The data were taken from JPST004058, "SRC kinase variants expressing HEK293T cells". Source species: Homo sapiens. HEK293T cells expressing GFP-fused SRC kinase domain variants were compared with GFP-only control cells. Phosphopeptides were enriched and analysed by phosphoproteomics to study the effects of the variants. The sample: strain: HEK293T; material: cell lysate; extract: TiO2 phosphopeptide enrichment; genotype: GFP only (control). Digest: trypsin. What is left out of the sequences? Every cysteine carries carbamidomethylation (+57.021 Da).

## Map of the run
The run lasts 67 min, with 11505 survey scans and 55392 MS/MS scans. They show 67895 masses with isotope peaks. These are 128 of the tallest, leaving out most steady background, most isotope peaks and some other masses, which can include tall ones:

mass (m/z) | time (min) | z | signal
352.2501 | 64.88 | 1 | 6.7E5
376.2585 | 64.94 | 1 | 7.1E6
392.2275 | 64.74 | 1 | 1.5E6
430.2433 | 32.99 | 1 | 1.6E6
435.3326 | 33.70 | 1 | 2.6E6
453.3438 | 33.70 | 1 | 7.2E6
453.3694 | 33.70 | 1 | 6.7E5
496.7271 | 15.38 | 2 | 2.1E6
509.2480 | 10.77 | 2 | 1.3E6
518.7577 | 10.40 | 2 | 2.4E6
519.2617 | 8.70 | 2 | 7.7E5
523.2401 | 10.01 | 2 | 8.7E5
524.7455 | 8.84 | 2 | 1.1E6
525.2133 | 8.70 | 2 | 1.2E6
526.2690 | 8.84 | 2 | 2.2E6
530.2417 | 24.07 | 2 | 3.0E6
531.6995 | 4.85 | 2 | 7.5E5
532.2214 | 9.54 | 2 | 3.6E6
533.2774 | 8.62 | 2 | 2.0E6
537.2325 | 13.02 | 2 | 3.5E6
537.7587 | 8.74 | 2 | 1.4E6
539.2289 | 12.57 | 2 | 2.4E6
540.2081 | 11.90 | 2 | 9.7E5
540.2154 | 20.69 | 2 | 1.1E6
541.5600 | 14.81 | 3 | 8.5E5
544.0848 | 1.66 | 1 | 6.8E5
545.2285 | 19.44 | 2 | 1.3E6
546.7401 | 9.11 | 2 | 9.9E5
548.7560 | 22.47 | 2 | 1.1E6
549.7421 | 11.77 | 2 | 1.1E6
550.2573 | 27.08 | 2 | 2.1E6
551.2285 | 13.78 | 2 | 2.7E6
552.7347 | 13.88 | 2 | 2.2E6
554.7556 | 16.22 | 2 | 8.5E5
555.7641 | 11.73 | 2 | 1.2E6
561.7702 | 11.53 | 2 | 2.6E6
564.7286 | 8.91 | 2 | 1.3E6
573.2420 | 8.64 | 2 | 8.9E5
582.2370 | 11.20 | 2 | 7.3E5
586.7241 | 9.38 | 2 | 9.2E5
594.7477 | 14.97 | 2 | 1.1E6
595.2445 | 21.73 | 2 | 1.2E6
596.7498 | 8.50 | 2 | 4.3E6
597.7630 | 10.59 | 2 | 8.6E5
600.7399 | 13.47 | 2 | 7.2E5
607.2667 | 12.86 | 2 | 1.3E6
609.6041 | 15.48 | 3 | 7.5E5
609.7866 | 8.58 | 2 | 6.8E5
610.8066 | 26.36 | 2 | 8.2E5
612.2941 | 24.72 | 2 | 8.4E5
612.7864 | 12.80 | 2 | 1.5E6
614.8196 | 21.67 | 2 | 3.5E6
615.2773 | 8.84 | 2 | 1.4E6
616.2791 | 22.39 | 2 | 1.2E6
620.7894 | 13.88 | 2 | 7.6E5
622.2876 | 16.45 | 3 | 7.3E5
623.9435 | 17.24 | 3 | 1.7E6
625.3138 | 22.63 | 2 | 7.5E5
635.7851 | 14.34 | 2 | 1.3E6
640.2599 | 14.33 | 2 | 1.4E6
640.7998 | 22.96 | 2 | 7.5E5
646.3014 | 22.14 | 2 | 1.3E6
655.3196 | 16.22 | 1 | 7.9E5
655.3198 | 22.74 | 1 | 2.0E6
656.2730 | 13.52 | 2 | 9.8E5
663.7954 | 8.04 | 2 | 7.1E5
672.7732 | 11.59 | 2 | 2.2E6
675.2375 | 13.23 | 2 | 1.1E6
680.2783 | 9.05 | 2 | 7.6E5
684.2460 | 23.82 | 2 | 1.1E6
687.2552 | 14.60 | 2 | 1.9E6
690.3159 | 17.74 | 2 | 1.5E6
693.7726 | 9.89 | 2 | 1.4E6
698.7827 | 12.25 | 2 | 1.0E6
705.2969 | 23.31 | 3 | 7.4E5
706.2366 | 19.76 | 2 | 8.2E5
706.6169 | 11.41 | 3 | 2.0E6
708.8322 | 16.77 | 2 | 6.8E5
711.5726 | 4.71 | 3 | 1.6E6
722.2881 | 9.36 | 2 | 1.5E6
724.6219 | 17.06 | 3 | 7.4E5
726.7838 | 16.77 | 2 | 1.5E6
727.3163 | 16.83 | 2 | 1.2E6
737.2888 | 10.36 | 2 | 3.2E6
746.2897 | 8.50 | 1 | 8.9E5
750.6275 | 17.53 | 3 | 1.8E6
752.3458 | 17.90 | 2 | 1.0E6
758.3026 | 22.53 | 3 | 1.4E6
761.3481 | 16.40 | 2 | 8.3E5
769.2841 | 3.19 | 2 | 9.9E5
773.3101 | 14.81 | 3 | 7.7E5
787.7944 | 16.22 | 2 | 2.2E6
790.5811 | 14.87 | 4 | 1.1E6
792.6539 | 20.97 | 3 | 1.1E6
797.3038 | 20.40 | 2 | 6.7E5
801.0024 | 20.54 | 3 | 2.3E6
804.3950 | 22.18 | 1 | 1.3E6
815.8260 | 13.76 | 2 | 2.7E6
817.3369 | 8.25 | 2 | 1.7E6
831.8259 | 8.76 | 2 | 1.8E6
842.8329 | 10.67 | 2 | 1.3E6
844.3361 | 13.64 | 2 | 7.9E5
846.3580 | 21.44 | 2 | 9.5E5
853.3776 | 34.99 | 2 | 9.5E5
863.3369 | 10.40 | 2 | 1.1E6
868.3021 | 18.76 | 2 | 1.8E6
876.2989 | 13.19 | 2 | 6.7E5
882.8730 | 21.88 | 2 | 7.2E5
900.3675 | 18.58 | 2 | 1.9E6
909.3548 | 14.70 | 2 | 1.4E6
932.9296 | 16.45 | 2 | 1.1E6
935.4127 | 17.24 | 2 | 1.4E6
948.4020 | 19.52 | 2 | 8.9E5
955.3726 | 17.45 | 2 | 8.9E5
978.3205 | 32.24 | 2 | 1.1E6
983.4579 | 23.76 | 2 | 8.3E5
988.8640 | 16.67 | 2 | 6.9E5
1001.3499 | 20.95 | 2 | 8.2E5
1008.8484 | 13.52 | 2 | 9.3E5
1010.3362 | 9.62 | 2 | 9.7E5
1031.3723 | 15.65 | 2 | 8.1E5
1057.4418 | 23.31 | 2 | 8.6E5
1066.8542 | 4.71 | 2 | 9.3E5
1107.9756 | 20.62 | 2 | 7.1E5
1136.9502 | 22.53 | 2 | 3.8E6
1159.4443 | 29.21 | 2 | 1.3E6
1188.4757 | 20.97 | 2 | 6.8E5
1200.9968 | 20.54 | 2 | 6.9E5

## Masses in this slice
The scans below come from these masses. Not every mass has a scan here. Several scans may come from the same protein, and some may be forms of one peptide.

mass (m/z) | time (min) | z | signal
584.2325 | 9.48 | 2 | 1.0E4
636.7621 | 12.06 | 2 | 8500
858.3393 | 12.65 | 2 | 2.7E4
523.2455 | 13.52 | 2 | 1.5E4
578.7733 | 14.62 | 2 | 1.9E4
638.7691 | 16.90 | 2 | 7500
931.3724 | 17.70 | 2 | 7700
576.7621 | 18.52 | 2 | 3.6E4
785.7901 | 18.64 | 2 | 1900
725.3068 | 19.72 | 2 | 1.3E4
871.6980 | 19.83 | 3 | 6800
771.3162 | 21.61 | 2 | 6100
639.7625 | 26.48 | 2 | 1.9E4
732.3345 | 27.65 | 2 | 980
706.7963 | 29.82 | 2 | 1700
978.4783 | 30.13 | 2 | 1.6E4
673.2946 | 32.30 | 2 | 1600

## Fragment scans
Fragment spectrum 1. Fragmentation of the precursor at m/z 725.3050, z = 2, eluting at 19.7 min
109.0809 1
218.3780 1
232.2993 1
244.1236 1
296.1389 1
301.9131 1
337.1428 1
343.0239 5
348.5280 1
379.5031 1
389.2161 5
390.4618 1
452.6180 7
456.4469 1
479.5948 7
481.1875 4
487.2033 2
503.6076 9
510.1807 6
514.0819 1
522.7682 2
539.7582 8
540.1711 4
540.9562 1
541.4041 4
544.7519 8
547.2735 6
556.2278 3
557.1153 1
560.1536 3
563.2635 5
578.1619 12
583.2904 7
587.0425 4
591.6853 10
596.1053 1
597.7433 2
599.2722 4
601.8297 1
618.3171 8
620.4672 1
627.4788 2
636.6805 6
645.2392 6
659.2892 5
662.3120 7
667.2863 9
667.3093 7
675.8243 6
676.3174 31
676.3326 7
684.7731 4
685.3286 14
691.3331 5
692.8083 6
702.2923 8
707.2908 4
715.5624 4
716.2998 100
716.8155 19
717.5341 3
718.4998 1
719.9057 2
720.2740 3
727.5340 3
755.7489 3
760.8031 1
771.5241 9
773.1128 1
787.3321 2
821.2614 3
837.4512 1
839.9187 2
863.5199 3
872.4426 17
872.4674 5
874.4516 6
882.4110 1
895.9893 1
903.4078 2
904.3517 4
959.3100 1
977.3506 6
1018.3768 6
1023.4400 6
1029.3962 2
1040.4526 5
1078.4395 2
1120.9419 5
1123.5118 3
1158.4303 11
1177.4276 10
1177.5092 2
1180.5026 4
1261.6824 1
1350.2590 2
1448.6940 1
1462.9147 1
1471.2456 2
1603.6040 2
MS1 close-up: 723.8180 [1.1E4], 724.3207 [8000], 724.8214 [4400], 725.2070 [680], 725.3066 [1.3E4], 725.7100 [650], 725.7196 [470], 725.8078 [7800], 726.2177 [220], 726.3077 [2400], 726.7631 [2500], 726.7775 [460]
Ion assignments: 389.22 [y3], 560.15 [b5-H2O], 578.16 [b5], 583.29 [y11-H3PO4 2+], 599.27 [internal PLDSAD], 662.31 [y6], 676.32 [parent-H3PO4 2+], 716.30 [parent-H2O 2+], 872.44 [y8], 1078.44 [b11-H3PO4], 1158.43 [b11-H2O], 1177.51 [b12-H3PO4]
Assignment: EGSHS[Phospho]PLDSADVR
Probability correct: 0.95
Alternatives: nothing close
Source protein: G-protein-signaling modulator 1 (GPSM1, Q86YR5)

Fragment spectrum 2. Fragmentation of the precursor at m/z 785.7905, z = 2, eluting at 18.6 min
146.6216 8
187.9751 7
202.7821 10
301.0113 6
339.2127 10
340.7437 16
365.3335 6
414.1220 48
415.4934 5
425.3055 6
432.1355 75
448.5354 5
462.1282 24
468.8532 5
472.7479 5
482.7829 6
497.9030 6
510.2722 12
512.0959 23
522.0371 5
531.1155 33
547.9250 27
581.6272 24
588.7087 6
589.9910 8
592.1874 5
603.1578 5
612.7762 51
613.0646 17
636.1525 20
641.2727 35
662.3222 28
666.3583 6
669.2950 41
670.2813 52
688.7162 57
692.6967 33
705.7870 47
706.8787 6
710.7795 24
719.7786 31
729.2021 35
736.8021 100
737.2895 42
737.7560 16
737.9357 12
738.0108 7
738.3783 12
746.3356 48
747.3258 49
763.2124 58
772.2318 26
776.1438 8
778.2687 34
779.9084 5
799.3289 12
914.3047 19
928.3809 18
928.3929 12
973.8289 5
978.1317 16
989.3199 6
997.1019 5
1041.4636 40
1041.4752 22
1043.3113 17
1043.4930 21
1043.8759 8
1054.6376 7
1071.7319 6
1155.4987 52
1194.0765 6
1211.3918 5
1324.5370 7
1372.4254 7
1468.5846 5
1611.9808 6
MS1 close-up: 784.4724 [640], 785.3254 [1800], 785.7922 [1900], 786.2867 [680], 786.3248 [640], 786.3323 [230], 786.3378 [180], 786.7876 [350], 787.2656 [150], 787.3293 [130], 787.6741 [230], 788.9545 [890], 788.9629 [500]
Ion assignments: 432.14 [y4-H3PO4], 512.10 [y4-H2O], 612.78 [b11-H3PO4 2+], 641.27 [b5], 670.28 [b12-H3PO4 2+], 736.80 [parent-H3PO4 2+], 772.23 [y6], 799.33 [b7], 928.38 [b8], 1041.46 [b9], 1155.50 [b10]
Assignment: TLHCEGTEINS[Phospho]DD
Probability correct: 0.99
Alternatives: nothing close
Source protein: Condensin complex subunit 3 (NCAPG, Q9BPX3)

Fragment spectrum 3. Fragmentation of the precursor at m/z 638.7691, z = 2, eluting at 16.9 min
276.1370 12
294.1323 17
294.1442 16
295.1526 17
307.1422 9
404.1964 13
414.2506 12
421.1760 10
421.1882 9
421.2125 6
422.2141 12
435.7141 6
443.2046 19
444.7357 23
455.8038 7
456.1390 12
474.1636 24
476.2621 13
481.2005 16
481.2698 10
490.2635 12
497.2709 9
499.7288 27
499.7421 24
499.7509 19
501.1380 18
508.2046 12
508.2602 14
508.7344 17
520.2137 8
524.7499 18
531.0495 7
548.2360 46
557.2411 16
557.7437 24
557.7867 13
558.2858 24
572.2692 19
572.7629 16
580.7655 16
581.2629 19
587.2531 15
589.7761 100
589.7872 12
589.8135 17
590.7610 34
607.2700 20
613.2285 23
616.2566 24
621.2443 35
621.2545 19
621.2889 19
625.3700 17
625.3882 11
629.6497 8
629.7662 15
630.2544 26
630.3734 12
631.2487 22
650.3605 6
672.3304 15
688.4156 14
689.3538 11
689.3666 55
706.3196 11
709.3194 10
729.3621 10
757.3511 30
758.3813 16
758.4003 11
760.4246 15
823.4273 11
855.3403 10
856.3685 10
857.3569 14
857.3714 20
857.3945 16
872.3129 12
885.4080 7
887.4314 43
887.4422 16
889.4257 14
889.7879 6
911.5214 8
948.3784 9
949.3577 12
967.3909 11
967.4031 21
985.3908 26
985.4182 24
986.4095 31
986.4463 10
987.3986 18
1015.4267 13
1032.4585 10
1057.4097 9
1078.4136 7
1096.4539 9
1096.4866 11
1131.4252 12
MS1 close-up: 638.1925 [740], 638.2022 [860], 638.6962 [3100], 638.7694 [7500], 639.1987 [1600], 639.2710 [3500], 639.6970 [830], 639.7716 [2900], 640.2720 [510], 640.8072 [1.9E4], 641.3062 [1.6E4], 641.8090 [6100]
Ion assignments: 294.14 [y2], 421.18 [b3], 422.21 [y3], 508.26 [y9-H3PO4 2+], 548.24 [y9-H2O 2+], 557.24 [y9 2+], 587.25 [b5-H3PO4], 589.78 [parent-H3PO4 2+], 625.37 [y6-CH4SO], 629.77 [parent-H2O 2+], 630.25 [parent-NH3 2+], 672.33 [y6-NH3], 689.37 [y6], 757.35 [b7-H3PO4], 758.38 [y7-H3PO4], 855.34 [b7], 856.37 [y7], 885.41 [b8-H3PO4], 887.43 [y8-H3PO4], 967.39 [y8-H2O], 985.42 [y8], 1032.46 [b9-H3PO4], 1096.45 [y9-NH3]
Assignment: YQES[Phospho]PGIQM[Oxidation]K
Probability correct: 0.99
Alternatives: nothing close
Source protein: Probable ATP-dependent RNA helicase DDX20 (DDX20, Q9UHI6)

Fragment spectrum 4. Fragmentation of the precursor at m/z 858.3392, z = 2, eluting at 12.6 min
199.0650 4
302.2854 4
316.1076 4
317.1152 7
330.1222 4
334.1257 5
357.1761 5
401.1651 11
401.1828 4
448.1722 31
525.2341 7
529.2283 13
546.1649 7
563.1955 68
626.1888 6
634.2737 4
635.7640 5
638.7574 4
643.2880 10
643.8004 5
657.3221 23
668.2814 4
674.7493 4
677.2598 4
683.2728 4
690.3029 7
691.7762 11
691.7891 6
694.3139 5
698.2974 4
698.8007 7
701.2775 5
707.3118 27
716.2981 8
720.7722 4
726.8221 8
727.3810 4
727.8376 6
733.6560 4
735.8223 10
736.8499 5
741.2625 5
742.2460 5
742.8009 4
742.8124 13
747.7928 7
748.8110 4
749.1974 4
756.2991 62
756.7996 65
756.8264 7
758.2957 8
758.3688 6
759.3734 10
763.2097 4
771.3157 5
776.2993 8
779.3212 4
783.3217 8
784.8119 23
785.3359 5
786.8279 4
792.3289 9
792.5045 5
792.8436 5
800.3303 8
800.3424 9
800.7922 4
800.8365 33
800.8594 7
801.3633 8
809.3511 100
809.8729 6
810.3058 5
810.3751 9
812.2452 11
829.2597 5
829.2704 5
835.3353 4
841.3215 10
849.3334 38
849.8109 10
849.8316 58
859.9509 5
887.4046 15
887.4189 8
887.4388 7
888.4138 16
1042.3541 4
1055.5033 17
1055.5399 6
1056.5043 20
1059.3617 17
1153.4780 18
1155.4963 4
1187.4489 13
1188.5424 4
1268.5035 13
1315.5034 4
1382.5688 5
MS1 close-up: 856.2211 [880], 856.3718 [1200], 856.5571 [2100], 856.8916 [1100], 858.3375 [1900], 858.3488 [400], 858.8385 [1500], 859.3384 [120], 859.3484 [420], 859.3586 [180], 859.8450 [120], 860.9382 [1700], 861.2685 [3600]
Ion assignments: 334.13 [y3], 401.17 [b4], 448.17 [y4], 529.23 [b5], 546.16 [y5-NH3], 563.20 [y5], 657.32 [b6], 683.27 [b12-NH3 2+], 691.78 [b12 2+], 707.31 [b13-H3PO4 2+], 735.82 [b14-H3PO4 2+], 747.79 [b13-NH3 2+], 756.30 [b13 2+], 756.80 [b13 2+ isotope], 758.30 [y13 2+], 758.37 [b7], 776.30 [b14-NH3 2+], 784.81 [b14 2+], 809.35 [parent-H3PO4 2+], 812.25 [y7-NH3], 829.26 [y7], 849.33 [parent-H2O 2+], 849.83 [parent-NH3 2+], 887.40 [b8], 888.41 [b8 isotope], 1055.50 [b10-H3PO4], 1056.50 [b10-H3PO4 isotope], 1059.36 [y9], 1153.48 [b10], 1187.45 [y10], 1268.50 [b11], 1315.50 [y11], 1382.57 [b12]
Assignment: AEEAQKTES[Phospho]VDNEGE
Probability correct: 0.99
Alternatives: nothing close
Source protein: High mobility group nucleosome-binding domain-containing protein 3 (HMGN3, Q15651)

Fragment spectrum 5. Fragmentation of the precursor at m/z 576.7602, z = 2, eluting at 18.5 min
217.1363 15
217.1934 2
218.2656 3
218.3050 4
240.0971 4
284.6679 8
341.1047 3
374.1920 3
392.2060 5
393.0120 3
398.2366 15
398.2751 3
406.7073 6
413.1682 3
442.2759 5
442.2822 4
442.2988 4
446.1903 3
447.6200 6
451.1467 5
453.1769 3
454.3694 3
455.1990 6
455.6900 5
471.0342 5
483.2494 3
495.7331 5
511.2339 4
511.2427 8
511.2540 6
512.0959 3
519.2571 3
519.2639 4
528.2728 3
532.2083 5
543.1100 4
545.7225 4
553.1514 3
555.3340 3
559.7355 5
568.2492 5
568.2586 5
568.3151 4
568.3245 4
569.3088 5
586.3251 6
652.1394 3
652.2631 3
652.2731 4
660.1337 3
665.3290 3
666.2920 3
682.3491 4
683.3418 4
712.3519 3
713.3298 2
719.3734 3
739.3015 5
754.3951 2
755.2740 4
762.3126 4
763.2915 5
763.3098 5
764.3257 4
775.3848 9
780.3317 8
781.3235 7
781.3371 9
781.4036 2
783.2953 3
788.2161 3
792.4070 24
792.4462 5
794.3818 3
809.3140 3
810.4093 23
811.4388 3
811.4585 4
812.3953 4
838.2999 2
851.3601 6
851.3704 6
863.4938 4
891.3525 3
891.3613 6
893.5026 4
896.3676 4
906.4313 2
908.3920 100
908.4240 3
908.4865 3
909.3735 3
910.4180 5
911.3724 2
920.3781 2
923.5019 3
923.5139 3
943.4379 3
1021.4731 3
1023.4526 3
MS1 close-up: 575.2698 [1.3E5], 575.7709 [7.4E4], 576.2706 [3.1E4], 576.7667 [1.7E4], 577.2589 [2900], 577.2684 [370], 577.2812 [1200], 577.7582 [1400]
Ion assignments: 217.14 [a2], 398.24 [y4], 446.19 [y9-NH3 2+], 511.24 [y10 2+], 568.25 [parent-NH3 2+], 652.27 [y6], 682.35 [y7-H3PO4], 755.27 [b7], 762.31 [y7-H2O], 763.31 [y7-NH3], 780.33 [y7], 810.41 [y9-H3PO4], 851.37 [y8], 891.35 [b9-H2O], 891.36 [y9-NH3], 908.39 [y9], 908.42 [b10-H3PO4], 923.50 [y10-H3PO4], 1021.47 [y10]
Assignment: MIGAQSS[Phospho]PGPK
Probability correct: 0.75
Alternatives: MIGAQS[Phospho]SPGPK (0.25)
The doubt is over which residue is modified.
Source protein: Triple functional domain protein (TRIO, O75962)

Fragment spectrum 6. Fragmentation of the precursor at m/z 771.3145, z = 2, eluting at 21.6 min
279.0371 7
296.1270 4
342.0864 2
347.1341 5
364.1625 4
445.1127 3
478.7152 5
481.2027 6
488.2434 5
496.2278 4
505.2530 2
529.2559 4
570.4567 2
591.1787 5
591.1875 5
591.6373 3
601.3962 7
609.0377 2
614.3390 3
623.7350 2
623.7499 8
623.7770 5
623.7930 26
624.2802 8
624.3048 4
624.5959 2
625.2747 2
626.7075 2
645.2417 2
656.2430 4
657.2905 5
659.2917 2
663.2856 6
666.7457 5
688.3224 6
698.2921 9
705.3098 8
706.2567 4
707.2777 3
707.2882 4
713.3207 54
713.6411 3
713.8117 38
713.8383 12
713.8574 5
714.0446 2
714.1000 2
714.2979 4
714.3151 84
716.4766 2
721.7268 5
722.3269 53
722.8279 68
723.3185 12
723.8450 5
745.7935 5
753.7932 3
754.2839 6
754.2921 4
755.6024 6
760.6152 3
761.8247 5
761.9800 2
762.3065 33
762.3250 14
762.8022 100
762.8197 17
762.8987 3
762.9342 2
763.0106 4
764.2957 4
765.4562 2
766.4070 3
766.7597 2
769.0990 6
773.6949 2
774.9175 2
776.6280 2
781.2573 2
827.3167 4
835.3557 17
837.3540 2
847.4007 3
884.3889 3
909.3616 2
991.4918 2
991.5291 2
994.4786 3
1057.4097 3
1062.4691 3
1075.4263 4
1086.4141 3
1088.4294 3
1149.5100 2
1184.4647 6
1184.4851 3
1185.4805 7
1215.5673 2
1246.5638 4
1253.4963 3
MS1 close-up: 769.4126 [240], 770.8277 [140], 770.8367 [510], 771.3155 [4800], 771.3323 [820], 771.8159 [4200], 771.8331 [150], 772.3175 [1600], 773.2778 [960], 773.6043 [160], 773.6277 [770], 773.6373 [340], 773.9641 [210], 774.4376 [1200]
Ion assignments: 279.04 [b2-NH3], 496.23 [y8 2+], 591.18 [b6-NH3], 623.79 [y11 2+], 698.29 [y5], 707.28 [b7], 707.29 [y12 2+], 722.33 [parent-H3PO4 2+], 722.83 [parent-H3PO4 2+ isotope], 762.31 [parent-H2O 2+], 762.80 [parent-NH3 2+], 827.32 [b8-NH3], 835.36 [y6], 847.40 [b9-H3PO4], 994.48 [b10-H3PO4], 1062.47 [y9], 1075.43 [b10-NH3], 1149.51 [y10], 1246.56 [y11]
Assignment: QS[Phospho]PSAGVHTFCDR
Probability correct: 0.99
Alternatives: nothing close
Source protein: WD and tetratricopeptide repeats protein 1 (WDTC1, Q8N5D0)

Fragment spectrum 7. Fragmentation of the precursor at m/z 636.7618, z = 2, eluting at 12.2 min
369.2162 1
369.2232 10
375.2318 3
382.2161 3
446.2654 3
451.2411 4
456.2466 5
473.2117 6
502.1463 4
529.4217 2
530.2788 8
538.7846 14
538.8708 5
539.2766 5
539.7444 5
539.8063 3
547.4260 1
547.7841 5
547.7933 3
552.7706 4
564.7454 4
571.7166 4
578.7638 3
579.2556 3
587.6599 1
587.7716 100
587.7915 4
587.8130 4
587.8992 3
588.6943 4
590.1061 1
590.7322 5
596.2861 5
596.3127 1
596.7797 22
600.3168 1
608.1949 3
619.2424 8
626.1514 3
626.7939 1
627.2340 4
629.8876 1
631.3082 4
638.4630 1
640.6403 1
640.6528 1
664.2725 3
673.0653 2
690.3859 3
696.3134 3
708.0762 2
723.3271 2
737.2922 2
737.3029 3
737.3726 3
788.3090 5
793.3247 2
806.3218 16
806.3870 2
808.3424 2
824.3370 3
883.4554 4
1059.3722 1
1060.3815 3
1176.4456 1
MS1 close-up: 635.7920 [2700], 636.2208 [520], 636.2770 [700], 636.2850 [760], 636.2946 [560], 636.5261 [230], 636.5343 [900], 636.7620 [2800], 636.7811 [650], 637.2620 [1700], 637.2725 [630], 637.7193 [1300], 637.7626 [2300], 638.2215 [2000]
Ion assignments: 369.22 [y3], 382.22 [b4-H3PO4], 587.77 [parent-H3PO4 2+], 664.27 [y5], 737.30 [b6], 793.32 [y6], 806.32 [b7-H3PO4], 1059.37 [y8]
Assignment: GRS[Phospho]VEQS[Phospho]PPR
Probability correct: 0.99
Alternatives: nothing close
Source protein: Dapper homolog 3 (DACT3, Q96B18)

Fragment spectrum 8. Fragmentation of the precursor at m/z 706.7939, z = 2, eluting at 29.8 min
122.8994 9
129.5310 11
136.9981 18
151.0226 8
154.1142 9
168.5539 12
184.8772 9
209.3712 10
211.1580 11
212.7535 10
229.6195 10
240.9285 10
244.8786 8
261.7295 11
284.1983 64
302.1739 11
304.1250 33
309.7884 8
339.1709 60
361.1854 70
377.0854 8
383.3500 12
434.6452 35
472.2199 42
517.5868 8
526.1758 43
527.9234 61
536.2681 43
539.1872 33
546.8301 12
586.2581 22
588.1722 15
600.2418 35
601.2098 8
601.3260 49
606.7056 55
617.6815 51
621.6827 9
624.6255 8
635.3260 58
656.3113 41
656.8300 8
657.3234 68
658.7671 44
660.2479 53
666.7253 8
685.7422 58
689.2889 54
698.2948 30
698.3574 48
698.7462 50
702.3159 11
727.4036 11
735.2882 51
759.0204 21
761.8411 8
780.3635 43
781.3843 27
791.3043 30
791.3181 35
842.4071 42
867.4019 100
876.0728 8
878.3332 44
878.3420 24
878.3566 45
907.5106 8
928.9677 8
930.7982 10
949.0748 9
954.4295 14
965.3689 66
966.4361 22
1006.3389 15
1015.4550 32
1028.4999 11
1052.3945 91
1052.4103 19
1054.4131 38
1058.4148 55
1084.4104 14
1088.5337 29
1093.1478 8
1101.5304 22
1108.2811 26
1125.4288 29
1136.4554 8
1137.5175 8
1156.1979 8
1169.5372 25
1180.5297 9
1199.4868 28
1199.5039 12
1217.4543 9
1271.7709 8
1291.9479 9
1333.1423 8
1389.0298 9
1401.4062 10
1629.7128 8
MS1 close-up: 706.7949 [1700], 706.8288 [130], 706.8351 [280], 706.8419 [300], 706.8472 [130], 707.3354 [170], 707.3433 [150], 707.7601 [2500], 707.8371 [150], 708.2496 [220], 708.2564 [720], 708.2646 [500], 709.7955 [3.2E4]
Ion assignments: 361.19 [b3], 600.24 [y11 2+], 698.29 [parent-NH3 2+], 780.36 [y8-H3PO4], 791.30 [y7], 867.40 [y9-H3PO4], 878.34 [y8], 954.43 [y10-H3PO4], 965.37 [y9], 1052.41 [y10], 1199.49 [y11]
Assignment: NVFSSSGT[Phospho]SFSGR
Probability correct: 0.75
Alternatives: NVFSSSGTS[Phospho]FSGR (0.05); NVFSSSGTSFS[Phospho]GR (0.05)
The doubt is over which residue is modified.
Source protein: Nuclear pore complex protein Nup153 (NUP153, P49790)

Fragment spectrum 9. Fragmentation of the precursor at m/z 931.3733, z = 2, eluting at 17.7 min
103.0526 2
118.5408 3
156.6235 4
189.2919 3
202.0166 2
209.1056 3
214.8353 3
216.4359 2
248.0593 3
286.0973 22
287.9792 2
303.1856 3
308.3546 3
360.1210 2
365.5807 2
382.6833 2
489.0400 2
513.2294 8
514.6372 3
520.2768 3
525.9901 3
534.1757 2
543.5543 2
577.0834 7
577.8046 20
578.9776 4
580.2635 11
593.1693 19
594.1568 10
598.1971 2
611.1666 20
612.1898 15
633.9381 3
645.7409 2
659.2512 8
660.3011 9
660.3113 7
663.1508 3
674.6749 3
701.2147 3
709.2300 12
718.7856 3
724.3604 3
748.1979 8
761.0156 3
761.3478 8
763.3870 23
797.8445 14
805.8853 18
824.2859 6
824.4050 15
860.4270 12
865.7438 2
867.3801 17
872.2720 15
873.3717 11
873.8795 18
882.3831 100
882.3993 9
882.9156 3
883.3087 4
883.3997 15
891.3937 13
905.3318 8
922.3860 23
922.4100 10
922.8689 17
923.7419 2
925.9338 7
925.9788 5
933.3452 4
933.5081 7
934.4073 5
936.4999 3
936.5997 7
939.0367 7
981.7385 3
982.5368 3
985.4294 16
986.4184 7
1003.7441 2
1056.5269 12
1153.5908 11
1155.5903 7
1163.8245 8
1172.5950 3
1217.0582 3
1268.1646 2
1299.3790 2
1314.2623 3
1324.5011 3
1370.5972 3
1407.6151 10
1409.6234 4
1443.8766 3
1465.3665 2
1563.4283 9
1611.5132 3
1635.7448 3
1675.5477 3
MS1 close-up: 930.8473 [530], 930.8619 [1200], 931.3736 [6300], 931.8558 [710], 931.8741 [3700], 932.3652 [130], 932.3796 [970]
Ion assignments: 611.17 [b6-H3PO4], 660.30 [y6], 761.35 [y7], 882.38 [parent-H3PO4 2+], 1056.53 [y10], 1153.59 [y11], 1407.62 [y13]
Assignment: S[Phospho]EASSS[Phospho]PPVVTSSSHSR
Probability correct: 0.65
Alternatives: S[Phospho]EASS[Phospho]SPPVVTSSSHSR (0.20)
The doubt is over which residue is modified.
Source protein: Transcription factor SOX-2 (SOX2, P48431)

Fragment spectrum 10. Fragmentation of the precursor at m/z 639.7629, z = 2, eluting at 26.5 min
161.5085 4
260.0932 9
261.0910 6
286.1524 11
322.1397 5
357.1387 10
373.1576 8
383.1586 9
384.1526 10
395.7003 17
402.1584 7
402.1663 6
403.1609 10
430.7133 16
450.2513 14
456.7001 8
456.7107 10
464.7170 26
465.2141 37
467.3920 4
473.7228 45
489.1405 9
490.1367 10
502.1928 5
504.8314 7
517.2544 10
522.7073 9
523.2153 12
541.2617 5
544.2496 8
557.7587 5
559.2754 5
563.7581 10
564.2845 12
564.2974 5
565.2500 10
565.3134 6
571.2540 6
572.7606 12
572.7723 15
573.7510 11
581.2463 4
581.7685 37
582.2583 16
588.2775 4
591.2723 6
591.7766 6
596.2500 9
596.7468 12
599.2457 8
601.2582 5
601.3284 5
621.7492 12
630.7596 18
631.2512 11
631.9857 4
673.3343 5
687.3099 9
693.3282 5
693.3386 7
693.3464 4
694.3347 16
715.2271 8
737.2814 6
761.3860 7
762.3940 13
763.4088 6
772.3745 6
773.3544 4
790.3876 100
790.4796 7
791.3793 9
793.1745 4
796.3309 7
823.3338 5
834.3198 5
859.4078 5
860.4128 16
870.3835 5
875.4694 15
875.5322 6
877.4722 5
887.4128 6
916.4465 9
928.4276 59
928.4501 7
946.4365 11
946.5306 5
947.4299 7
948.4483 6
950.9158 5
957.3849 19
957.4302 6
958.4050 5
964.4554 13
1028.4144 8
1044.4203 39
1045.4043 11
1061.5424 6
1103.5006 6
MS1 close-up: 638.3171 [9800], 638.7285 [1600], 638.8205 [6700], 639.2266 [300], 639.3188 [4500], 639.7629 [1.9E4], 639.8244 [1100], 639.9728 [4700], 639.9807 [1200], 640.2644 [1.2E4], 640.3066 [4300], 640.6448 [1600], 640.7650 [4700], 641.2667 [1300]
Ion assignments: 286.15 [y2-NH3], 322.14 [b3], 395.70 [y6 2+], 450.25 [y3], 473.72 [y8-H3PO4 2+], 489.14 [b4], 522.71 [y8 2+], 564.28 [y4], 596.25 [y9 2+], 596.75 [y9 2+ isotope], 630.76 [parent-H2O 2+], 631.25 [parent-NH3 2+], 693.33 [y5], 715.23 [b6], 772.37 [y6-H2O], 773.35 [y6-NH3], 790.39 [y6], 859.41 [y7-H3PO4], 946.44 [y8-H3PO4], 957.38 [y7], 1044.42 [y8]
Assignment: SFSS[Phospho]PENFQR
Probability correct: 0.99
Alternatives: nothing close
Source protein: RNA-binding protein 7 (RBM7, Q9Y580)

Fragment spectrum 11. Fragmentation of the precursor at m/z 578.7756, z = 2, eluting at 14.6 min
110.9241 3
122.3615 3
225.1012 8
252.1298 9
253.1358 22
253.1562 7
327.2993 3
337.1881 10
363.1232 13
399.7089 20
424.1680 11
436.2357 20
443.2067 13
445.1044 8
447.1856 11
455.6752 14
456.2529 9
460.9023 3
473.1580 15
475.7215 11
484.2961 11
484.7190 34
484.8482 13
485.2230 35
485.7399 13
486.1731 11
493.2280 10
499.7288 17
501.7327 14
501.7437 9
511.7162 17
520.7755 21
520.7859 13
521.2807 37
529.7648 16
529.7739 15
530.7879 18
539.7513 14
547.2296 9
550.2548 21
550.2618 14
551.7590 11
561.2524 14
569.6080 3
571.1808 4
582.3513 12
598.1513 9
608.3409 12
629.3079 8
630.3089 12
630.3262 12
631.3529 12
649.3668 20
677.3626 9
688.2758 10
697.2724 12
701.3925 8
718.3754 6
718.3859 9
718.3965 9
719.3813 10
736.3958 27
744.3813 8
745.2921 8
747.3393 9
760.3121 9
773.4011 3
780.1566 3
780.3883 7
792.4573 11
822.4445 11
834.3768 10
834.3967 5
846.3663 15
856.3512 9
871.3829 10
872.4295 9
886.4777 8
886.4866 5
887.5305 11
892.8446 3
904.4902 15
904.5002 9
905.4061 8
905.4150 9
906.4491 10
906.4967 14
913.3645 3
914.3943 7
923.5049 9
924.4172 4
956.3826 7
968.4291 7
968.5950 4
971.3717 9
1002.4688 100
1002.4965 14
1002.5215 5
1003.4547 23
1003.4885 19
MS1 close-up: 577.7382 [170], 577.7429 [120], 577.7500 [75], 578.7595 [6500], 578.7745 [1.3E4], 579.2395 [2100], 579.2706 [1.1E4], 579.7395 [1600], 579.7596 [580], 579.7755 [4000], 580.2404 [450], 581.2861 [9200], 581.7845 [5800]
Ion assignments: 252.13 [b3], 337.19 [internal PAPA], 493.23 [y10-NH3 2+], 501.73 [y10 2+], 550.26 [y11 2+], 649.37 [y7-H3PO4], 736.40 [y8-H3PO4], 744.38 [b9-H3PO4], 745.29 [b8], 747.34 [y7], 834.38 [y8], 904.49 [y10-H3PO4], 905.42 [y9], 913.36 [b10], 1002.47 [y10]
Assignment: GPPASS[Phospho]PAPAPK
Probability correct: 0.99
Alternatives: nothing close
Source protein: Zyxin (ZYX, Q15942)

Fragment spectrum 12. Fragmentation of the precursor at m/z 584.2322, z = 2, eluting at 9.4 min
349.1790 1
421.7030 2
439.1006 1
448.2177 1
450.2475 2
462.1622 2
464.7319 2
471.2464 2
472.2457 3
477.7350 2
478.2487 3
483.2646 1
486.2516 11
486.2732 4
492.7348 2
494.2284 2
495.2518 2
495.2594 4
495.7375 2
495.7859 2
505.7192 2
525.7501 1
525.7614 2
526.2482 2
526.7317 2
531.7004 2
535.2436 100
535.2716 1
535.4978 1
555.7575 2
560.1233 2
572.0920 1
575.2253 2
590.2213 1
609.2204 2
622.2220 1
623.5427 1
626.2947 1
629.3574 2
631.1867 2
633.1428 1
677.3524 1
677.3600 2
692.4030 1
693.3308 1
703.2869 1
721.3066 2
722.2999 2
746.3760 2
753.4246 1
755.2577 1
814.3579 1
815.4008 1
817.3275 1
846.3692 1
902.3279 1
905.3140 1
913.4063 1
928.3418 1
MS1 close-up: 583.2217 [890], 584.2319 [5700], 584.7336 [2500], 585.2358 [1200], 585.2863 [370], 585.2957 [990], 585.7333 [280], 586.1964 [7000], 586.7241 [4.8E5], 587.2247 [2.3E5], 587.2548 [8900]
Ion assignments: 349.18 [y3], 535.24 [parent-H3PO4 2+], 560.12 [b4-H2O], 575.23 [parent-H2O 2+], 677.36 [y6], 721.31 [b6-H3PO4], 746.38 [y7-H3PO4]
Assignment: S[Phospho]RS[Phospho]SQLSSR
Probability correct: 0.80
Alternatives: S[Phospho]RSS[Phospho]QLSSR (0.05)
The doubt is over which residue is modified.
Source protein: Inner centromere protein (INCENP, Q9NQS7)

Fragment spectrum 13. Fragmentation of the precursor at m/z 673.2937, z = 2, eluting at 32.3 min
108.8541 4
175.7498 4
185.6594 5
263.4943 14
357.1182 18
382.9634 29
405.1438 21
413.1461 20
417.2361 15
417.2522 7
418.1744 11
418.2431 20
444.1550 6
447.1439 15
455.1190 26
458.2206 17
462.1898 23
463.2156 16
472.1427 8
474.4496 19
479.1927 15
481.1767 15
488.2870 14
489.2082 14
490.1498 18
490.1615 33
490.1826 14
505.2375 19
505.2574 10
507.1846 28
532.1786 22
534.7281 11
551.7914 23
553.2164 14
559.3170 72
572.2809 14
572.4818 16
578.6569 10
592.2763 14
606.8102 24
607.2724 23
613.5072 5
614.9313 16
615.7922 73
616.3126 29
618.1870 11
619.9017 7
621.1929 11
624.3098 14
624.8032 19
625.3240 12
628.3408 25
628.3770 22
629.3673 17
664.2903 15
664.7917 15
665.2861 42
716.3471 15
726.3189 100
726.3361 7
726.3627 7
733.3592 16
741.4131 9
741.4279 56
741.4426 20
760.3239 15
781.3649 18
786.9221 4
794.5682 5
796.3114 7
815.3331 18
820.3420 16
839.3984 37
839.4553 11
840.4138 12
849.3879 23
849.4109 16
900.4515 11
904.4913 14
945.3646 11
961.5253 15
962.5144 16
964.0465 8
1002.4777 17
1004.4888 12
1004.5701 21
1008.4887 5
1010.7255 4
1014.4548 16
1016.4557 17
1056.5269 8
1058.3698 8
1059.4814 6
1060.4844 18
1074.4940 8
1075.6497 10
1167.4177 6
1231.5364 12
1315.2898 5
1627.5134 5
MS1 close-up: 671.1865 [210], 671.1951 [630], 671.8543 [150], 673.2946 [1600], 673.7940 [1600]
Ion assignments: 417.25 [y3], 444.16 [internal YIS[Phospho]], 479.19 [a5], 488.29 [y4], 490.16 [b5-NH3], 507.18 [b5], 559.32 [y5], 607.27 [y11-NH3 2+], 624.31 [parent-H3PO4 2+], 628.34 [y6-H3PO4], 664.29 [parent-H2O 2+], 664.79 [parent-NH3 2+], 726.32 [y6], 741.43 [y7-H3PO4], 760.32 [b8-H3PO4], 839.40 [y7], 904.49 [y8-H3PO4], 961.53 [y9-H3PO4], 1002.48 [y8], 1058.37 [b10], 1059.48 [y9]
Assignment: DGNGYIS[Phospho]AAELR
Probability correct: 0.99
Alternatives: nothing close
Source protein: Calmodulin-1 (CALM1, P0DP23)

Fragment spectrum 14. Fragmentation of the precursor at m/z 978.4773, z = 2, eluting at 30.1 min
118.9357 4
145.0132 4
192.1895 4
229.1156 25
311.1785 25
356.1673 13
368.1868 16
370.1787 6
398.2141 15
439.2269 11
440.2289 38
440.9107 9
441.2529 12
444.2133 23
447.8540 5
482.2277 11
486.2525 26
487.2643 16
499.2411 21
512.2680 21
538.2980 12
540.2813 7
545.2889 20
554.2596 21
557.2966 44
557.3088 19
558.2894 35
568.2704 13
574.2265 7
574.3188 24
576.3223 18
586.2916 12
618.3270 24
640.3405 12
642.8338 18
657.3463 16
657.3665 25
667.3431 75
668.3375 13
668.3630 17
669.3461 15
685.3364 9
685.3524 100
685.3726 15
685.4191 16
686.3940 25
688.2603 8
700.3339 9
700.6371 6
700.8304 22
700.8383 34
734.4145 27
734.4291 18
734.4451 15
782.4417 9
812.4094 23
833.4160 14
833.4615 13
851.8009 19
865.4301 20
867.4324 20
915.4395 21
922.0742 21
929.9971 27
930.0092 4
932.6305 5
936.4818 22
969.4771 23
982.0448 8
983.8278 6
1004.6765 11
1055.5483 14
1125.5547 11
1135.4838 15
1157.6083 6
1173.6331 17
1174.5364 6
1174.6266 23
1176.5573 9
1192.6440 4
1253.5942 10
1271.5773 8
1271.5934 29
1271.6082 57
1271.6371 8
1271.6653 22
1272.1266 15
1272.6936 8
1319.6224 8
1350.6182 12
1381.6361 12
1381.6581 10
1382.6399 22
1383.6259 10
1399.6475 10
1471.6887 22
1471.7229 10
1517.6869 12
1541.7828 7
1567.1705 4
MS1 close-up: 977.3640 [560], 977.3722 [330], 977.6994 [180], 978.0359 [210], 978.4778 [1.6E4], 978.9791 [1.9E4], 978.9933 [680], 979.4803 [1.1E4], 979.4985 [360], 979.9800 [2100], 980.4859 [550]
Ion assignments: 229.12 [b2], 439.23 [y3], 486.25 [b5], 538.30 [y4], 557.30 [b6], 667.34 [b7-H2O], 668.34 [b7-NH3], 685.35 [b7], 700.33 [y12 2+], 734.41 [y6], 865.43 [b9-H2O], 936.48 [b10-H2O], 969.48 [parent-H2O 2+], 1055.55 [b11], 1173.63 [y11-H3PO4], 1174.54 [y10], 1174.63 [y11-H3PO4 isotope], 1253.59 [y11-H2O], 1271.61 [y11], 1381.66 [y12-H2O], 1382.64 [y12-NH3], 1399.65 [y12]
Assignment: IDSVAAQPTATS[Phospho]PVVYTR
Probability correct: 0.90
Alternatives: IDSVAAQPTAT[Phospho]SPVVYTR (0.05)
The doubt is over which residue is modified.
Source protein: Nuclear pore complex protein Nup153 (NUP153, P49790)

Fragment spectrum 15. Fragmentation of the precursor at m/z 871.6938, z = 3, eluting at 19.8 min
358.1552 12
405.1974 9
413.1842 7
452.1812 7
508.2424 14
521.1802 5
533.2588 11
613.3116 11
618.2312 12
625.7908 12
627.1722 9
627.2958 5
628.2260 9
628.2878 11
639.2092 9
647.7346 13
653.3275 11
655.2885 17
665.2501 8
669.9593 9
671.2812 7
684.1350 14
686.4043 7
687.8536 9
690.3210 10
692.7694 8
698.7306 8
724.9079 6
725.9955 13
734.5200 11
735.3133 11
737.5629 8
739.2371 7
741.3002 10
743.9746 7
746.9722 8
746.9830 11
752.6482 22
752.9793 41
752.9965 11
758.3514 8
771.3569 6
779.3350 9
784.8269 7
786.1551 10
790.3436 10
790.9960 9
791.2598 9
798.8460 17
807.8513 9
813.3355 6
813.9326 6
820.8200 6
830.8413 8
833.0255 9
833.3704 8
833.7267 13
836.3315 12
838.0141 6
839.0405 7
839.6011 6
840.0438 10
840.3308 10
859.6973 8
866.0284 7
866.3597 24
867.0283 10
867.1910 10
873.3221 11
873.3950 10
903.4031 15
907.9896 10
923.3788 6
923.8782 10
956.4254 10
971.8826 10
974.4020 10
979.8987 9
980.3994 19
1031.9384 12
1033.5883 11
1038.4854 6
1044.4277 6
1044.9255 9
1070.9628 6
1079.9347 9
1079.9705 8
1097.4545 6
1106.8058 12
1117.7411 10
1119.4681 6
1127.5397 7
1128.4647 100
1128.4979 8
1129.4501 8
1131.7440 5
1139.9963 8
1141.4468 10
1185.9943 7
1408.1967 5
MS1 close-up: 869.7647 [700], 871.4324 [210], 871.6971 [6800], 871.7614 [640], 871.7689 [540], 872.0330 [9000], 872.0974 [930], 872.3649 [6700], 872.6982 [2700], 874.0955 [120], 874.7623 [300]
Ion assignments: 358.16 [b3], 508.24 [b5-H2O], 533.26 [y5], 627.30 [a6], 655.29 [b6], 735.31 [y7], 752.65 [y21 3+], 752.98 [y21 3+ isotope], 779.34 [y14 2+], 790.34 [y22 3+], 839.04 [parent-H3PO4 3+], 866.03 [parent-NH3 3+], 903.40 [y9], 974.40 [b18-H2O 2+], 979.90 [y18 2+], 980.40 [y18 2+ isotope], 1044.43 [y19 2+], 1044.93 [y19 2+ isotope], 1079.93 [y20 2+], 1119.47 [y21-H2O 2+], 1128.46 [y21 2+]
Assignment: EDLPAENGETKTEES[Phospho]PASDEAGEK
Probability correct: 0.65
Alternatives: EDLPAENGETKT[Phospho]EESPASDEAGEK (0.10); EDLPAENGET[Phospho]KTEESPASDEAGEK (0.10)
The doubt is over which residue is modified.
Source protein: Non-histone chromosomal protein HMG-14 (HMGN1, P05114)

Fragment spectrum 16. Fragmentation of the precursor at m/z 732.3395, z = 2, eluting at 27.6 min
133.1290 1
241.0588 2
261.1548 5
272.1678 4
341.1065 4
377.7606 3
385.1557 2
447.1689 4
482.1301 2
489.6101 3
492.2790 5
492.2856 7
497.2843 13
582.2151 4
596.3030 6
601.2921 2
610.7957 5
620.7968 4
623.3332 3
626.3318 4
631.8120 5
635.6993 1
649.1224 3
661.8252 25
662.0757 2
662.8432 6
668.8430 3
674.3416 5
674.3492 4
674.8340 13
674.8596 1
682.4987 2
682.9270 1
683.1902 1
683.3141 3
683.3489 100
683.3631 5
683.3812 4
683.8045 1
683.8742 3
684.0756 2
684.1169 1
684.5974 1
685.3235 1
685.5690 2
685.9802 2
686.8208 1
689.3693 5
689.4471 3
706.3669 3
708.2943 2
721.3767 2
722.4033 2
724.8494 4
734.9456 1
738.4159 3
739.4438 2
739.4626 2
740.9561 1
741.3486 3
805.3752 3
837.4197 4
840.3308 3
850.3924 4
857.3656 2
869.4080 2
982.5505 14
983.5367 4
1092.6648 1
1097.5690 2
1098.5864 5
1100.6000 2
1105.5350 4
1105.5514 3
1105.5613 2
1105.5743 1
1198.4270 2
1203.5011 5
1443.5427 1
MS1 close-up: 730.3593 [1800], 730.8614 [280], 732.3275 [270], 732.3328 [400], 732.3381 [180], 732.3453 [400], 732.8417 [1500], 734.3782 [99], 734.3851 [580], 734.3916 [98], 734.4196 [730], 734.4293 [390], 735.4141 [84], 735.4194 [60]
Ion assignments: 261.15 [y2], 482.13 [b4], 497.28 [y4], 683.35 [parent-H3PO4 2+], 738.42 [y6], 741.35 [b7-H3PO4], 869.41 [b8-H3PO4], 982.55 [y8], 1097.57 [y9], 1105.54 [b10-H3PO4], 1203.50 [b10]
Assignment: AS[Phospho]QDPFLQHVNK
Probability correct: 0.99
Alternatives: nothing close
Source protein: U3 small nucleolar RNA-associated protein 25 homolog (UTP25, Q68CQ4)

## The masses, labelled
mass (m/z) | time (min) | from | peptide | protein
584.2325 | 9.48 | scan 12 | S[Phospho]RS[Phospho]SQLSSR (site uncertain) | INCENP
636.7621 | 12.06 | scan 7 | GRS[Phospho]VEQS[Phospho]PPR | DACT3
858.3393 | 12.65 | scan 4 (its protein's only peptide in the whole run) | AEEAQKTES[Phospho]VDNEGE | HMGN3 (rests on one peptide)
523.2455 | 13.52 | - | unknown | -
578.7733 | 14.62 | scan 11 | GPPASS[Phospho]PAPAPK | ZYX
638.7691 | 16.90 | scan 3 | YQES[Phospho]PGIQM[Oxidation]K | DDX20
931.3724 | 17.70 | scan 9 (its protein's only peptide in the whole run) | S[Phospho]EASSS[Phospho]PPVVTSSSHSR (site uncertain) | SOX2 (rests on one peptide)
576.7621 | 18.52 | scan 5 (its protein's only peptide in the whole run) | MIGAQSS[Phospho]PGPK (site uncertain) | TRIO (rests on one peptide)
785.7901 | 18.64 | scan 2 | TLHCEGTEINS[Phospho]DD | NCAPG
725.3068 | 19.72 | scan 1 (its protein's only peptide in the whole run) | EGSHS[Phospho]PLDSADVR | GPSM1 (rests on one peptide)
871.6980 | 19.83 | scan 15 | EDLPAENGETKTEES[Phospho]PASDEAGEK (site uncertain) | HMGN1
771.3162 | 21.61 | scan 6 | QS[Phospho]PSAGVHTFCDR | WDTC1
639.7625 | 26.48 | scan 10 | SFSS[Phospho]PENFQR | RBM7
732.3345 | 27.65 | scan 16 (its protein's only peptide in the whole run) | AS[Phospho]QDPFLQHVNK | UTP25 (rests on one peptide)
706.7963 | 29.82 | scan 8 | NVFSSSGT[Phospho]SFSGR (site uncertain) | NUP153
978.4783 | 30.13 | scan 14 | IDSVAAQPTATS[Phospho]PVVYTR (site uncertain) | NUP153
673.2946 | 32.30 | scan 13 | DGNGYIS[Phospho]AAELR | CALM1

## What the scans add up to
- Scans 8 and 14: 2 peptides of Nuclear pore complex protein Nup153 (NUP153, P49790). These scans cover residues 622-639 and 1453-1465 of its 1475 residues.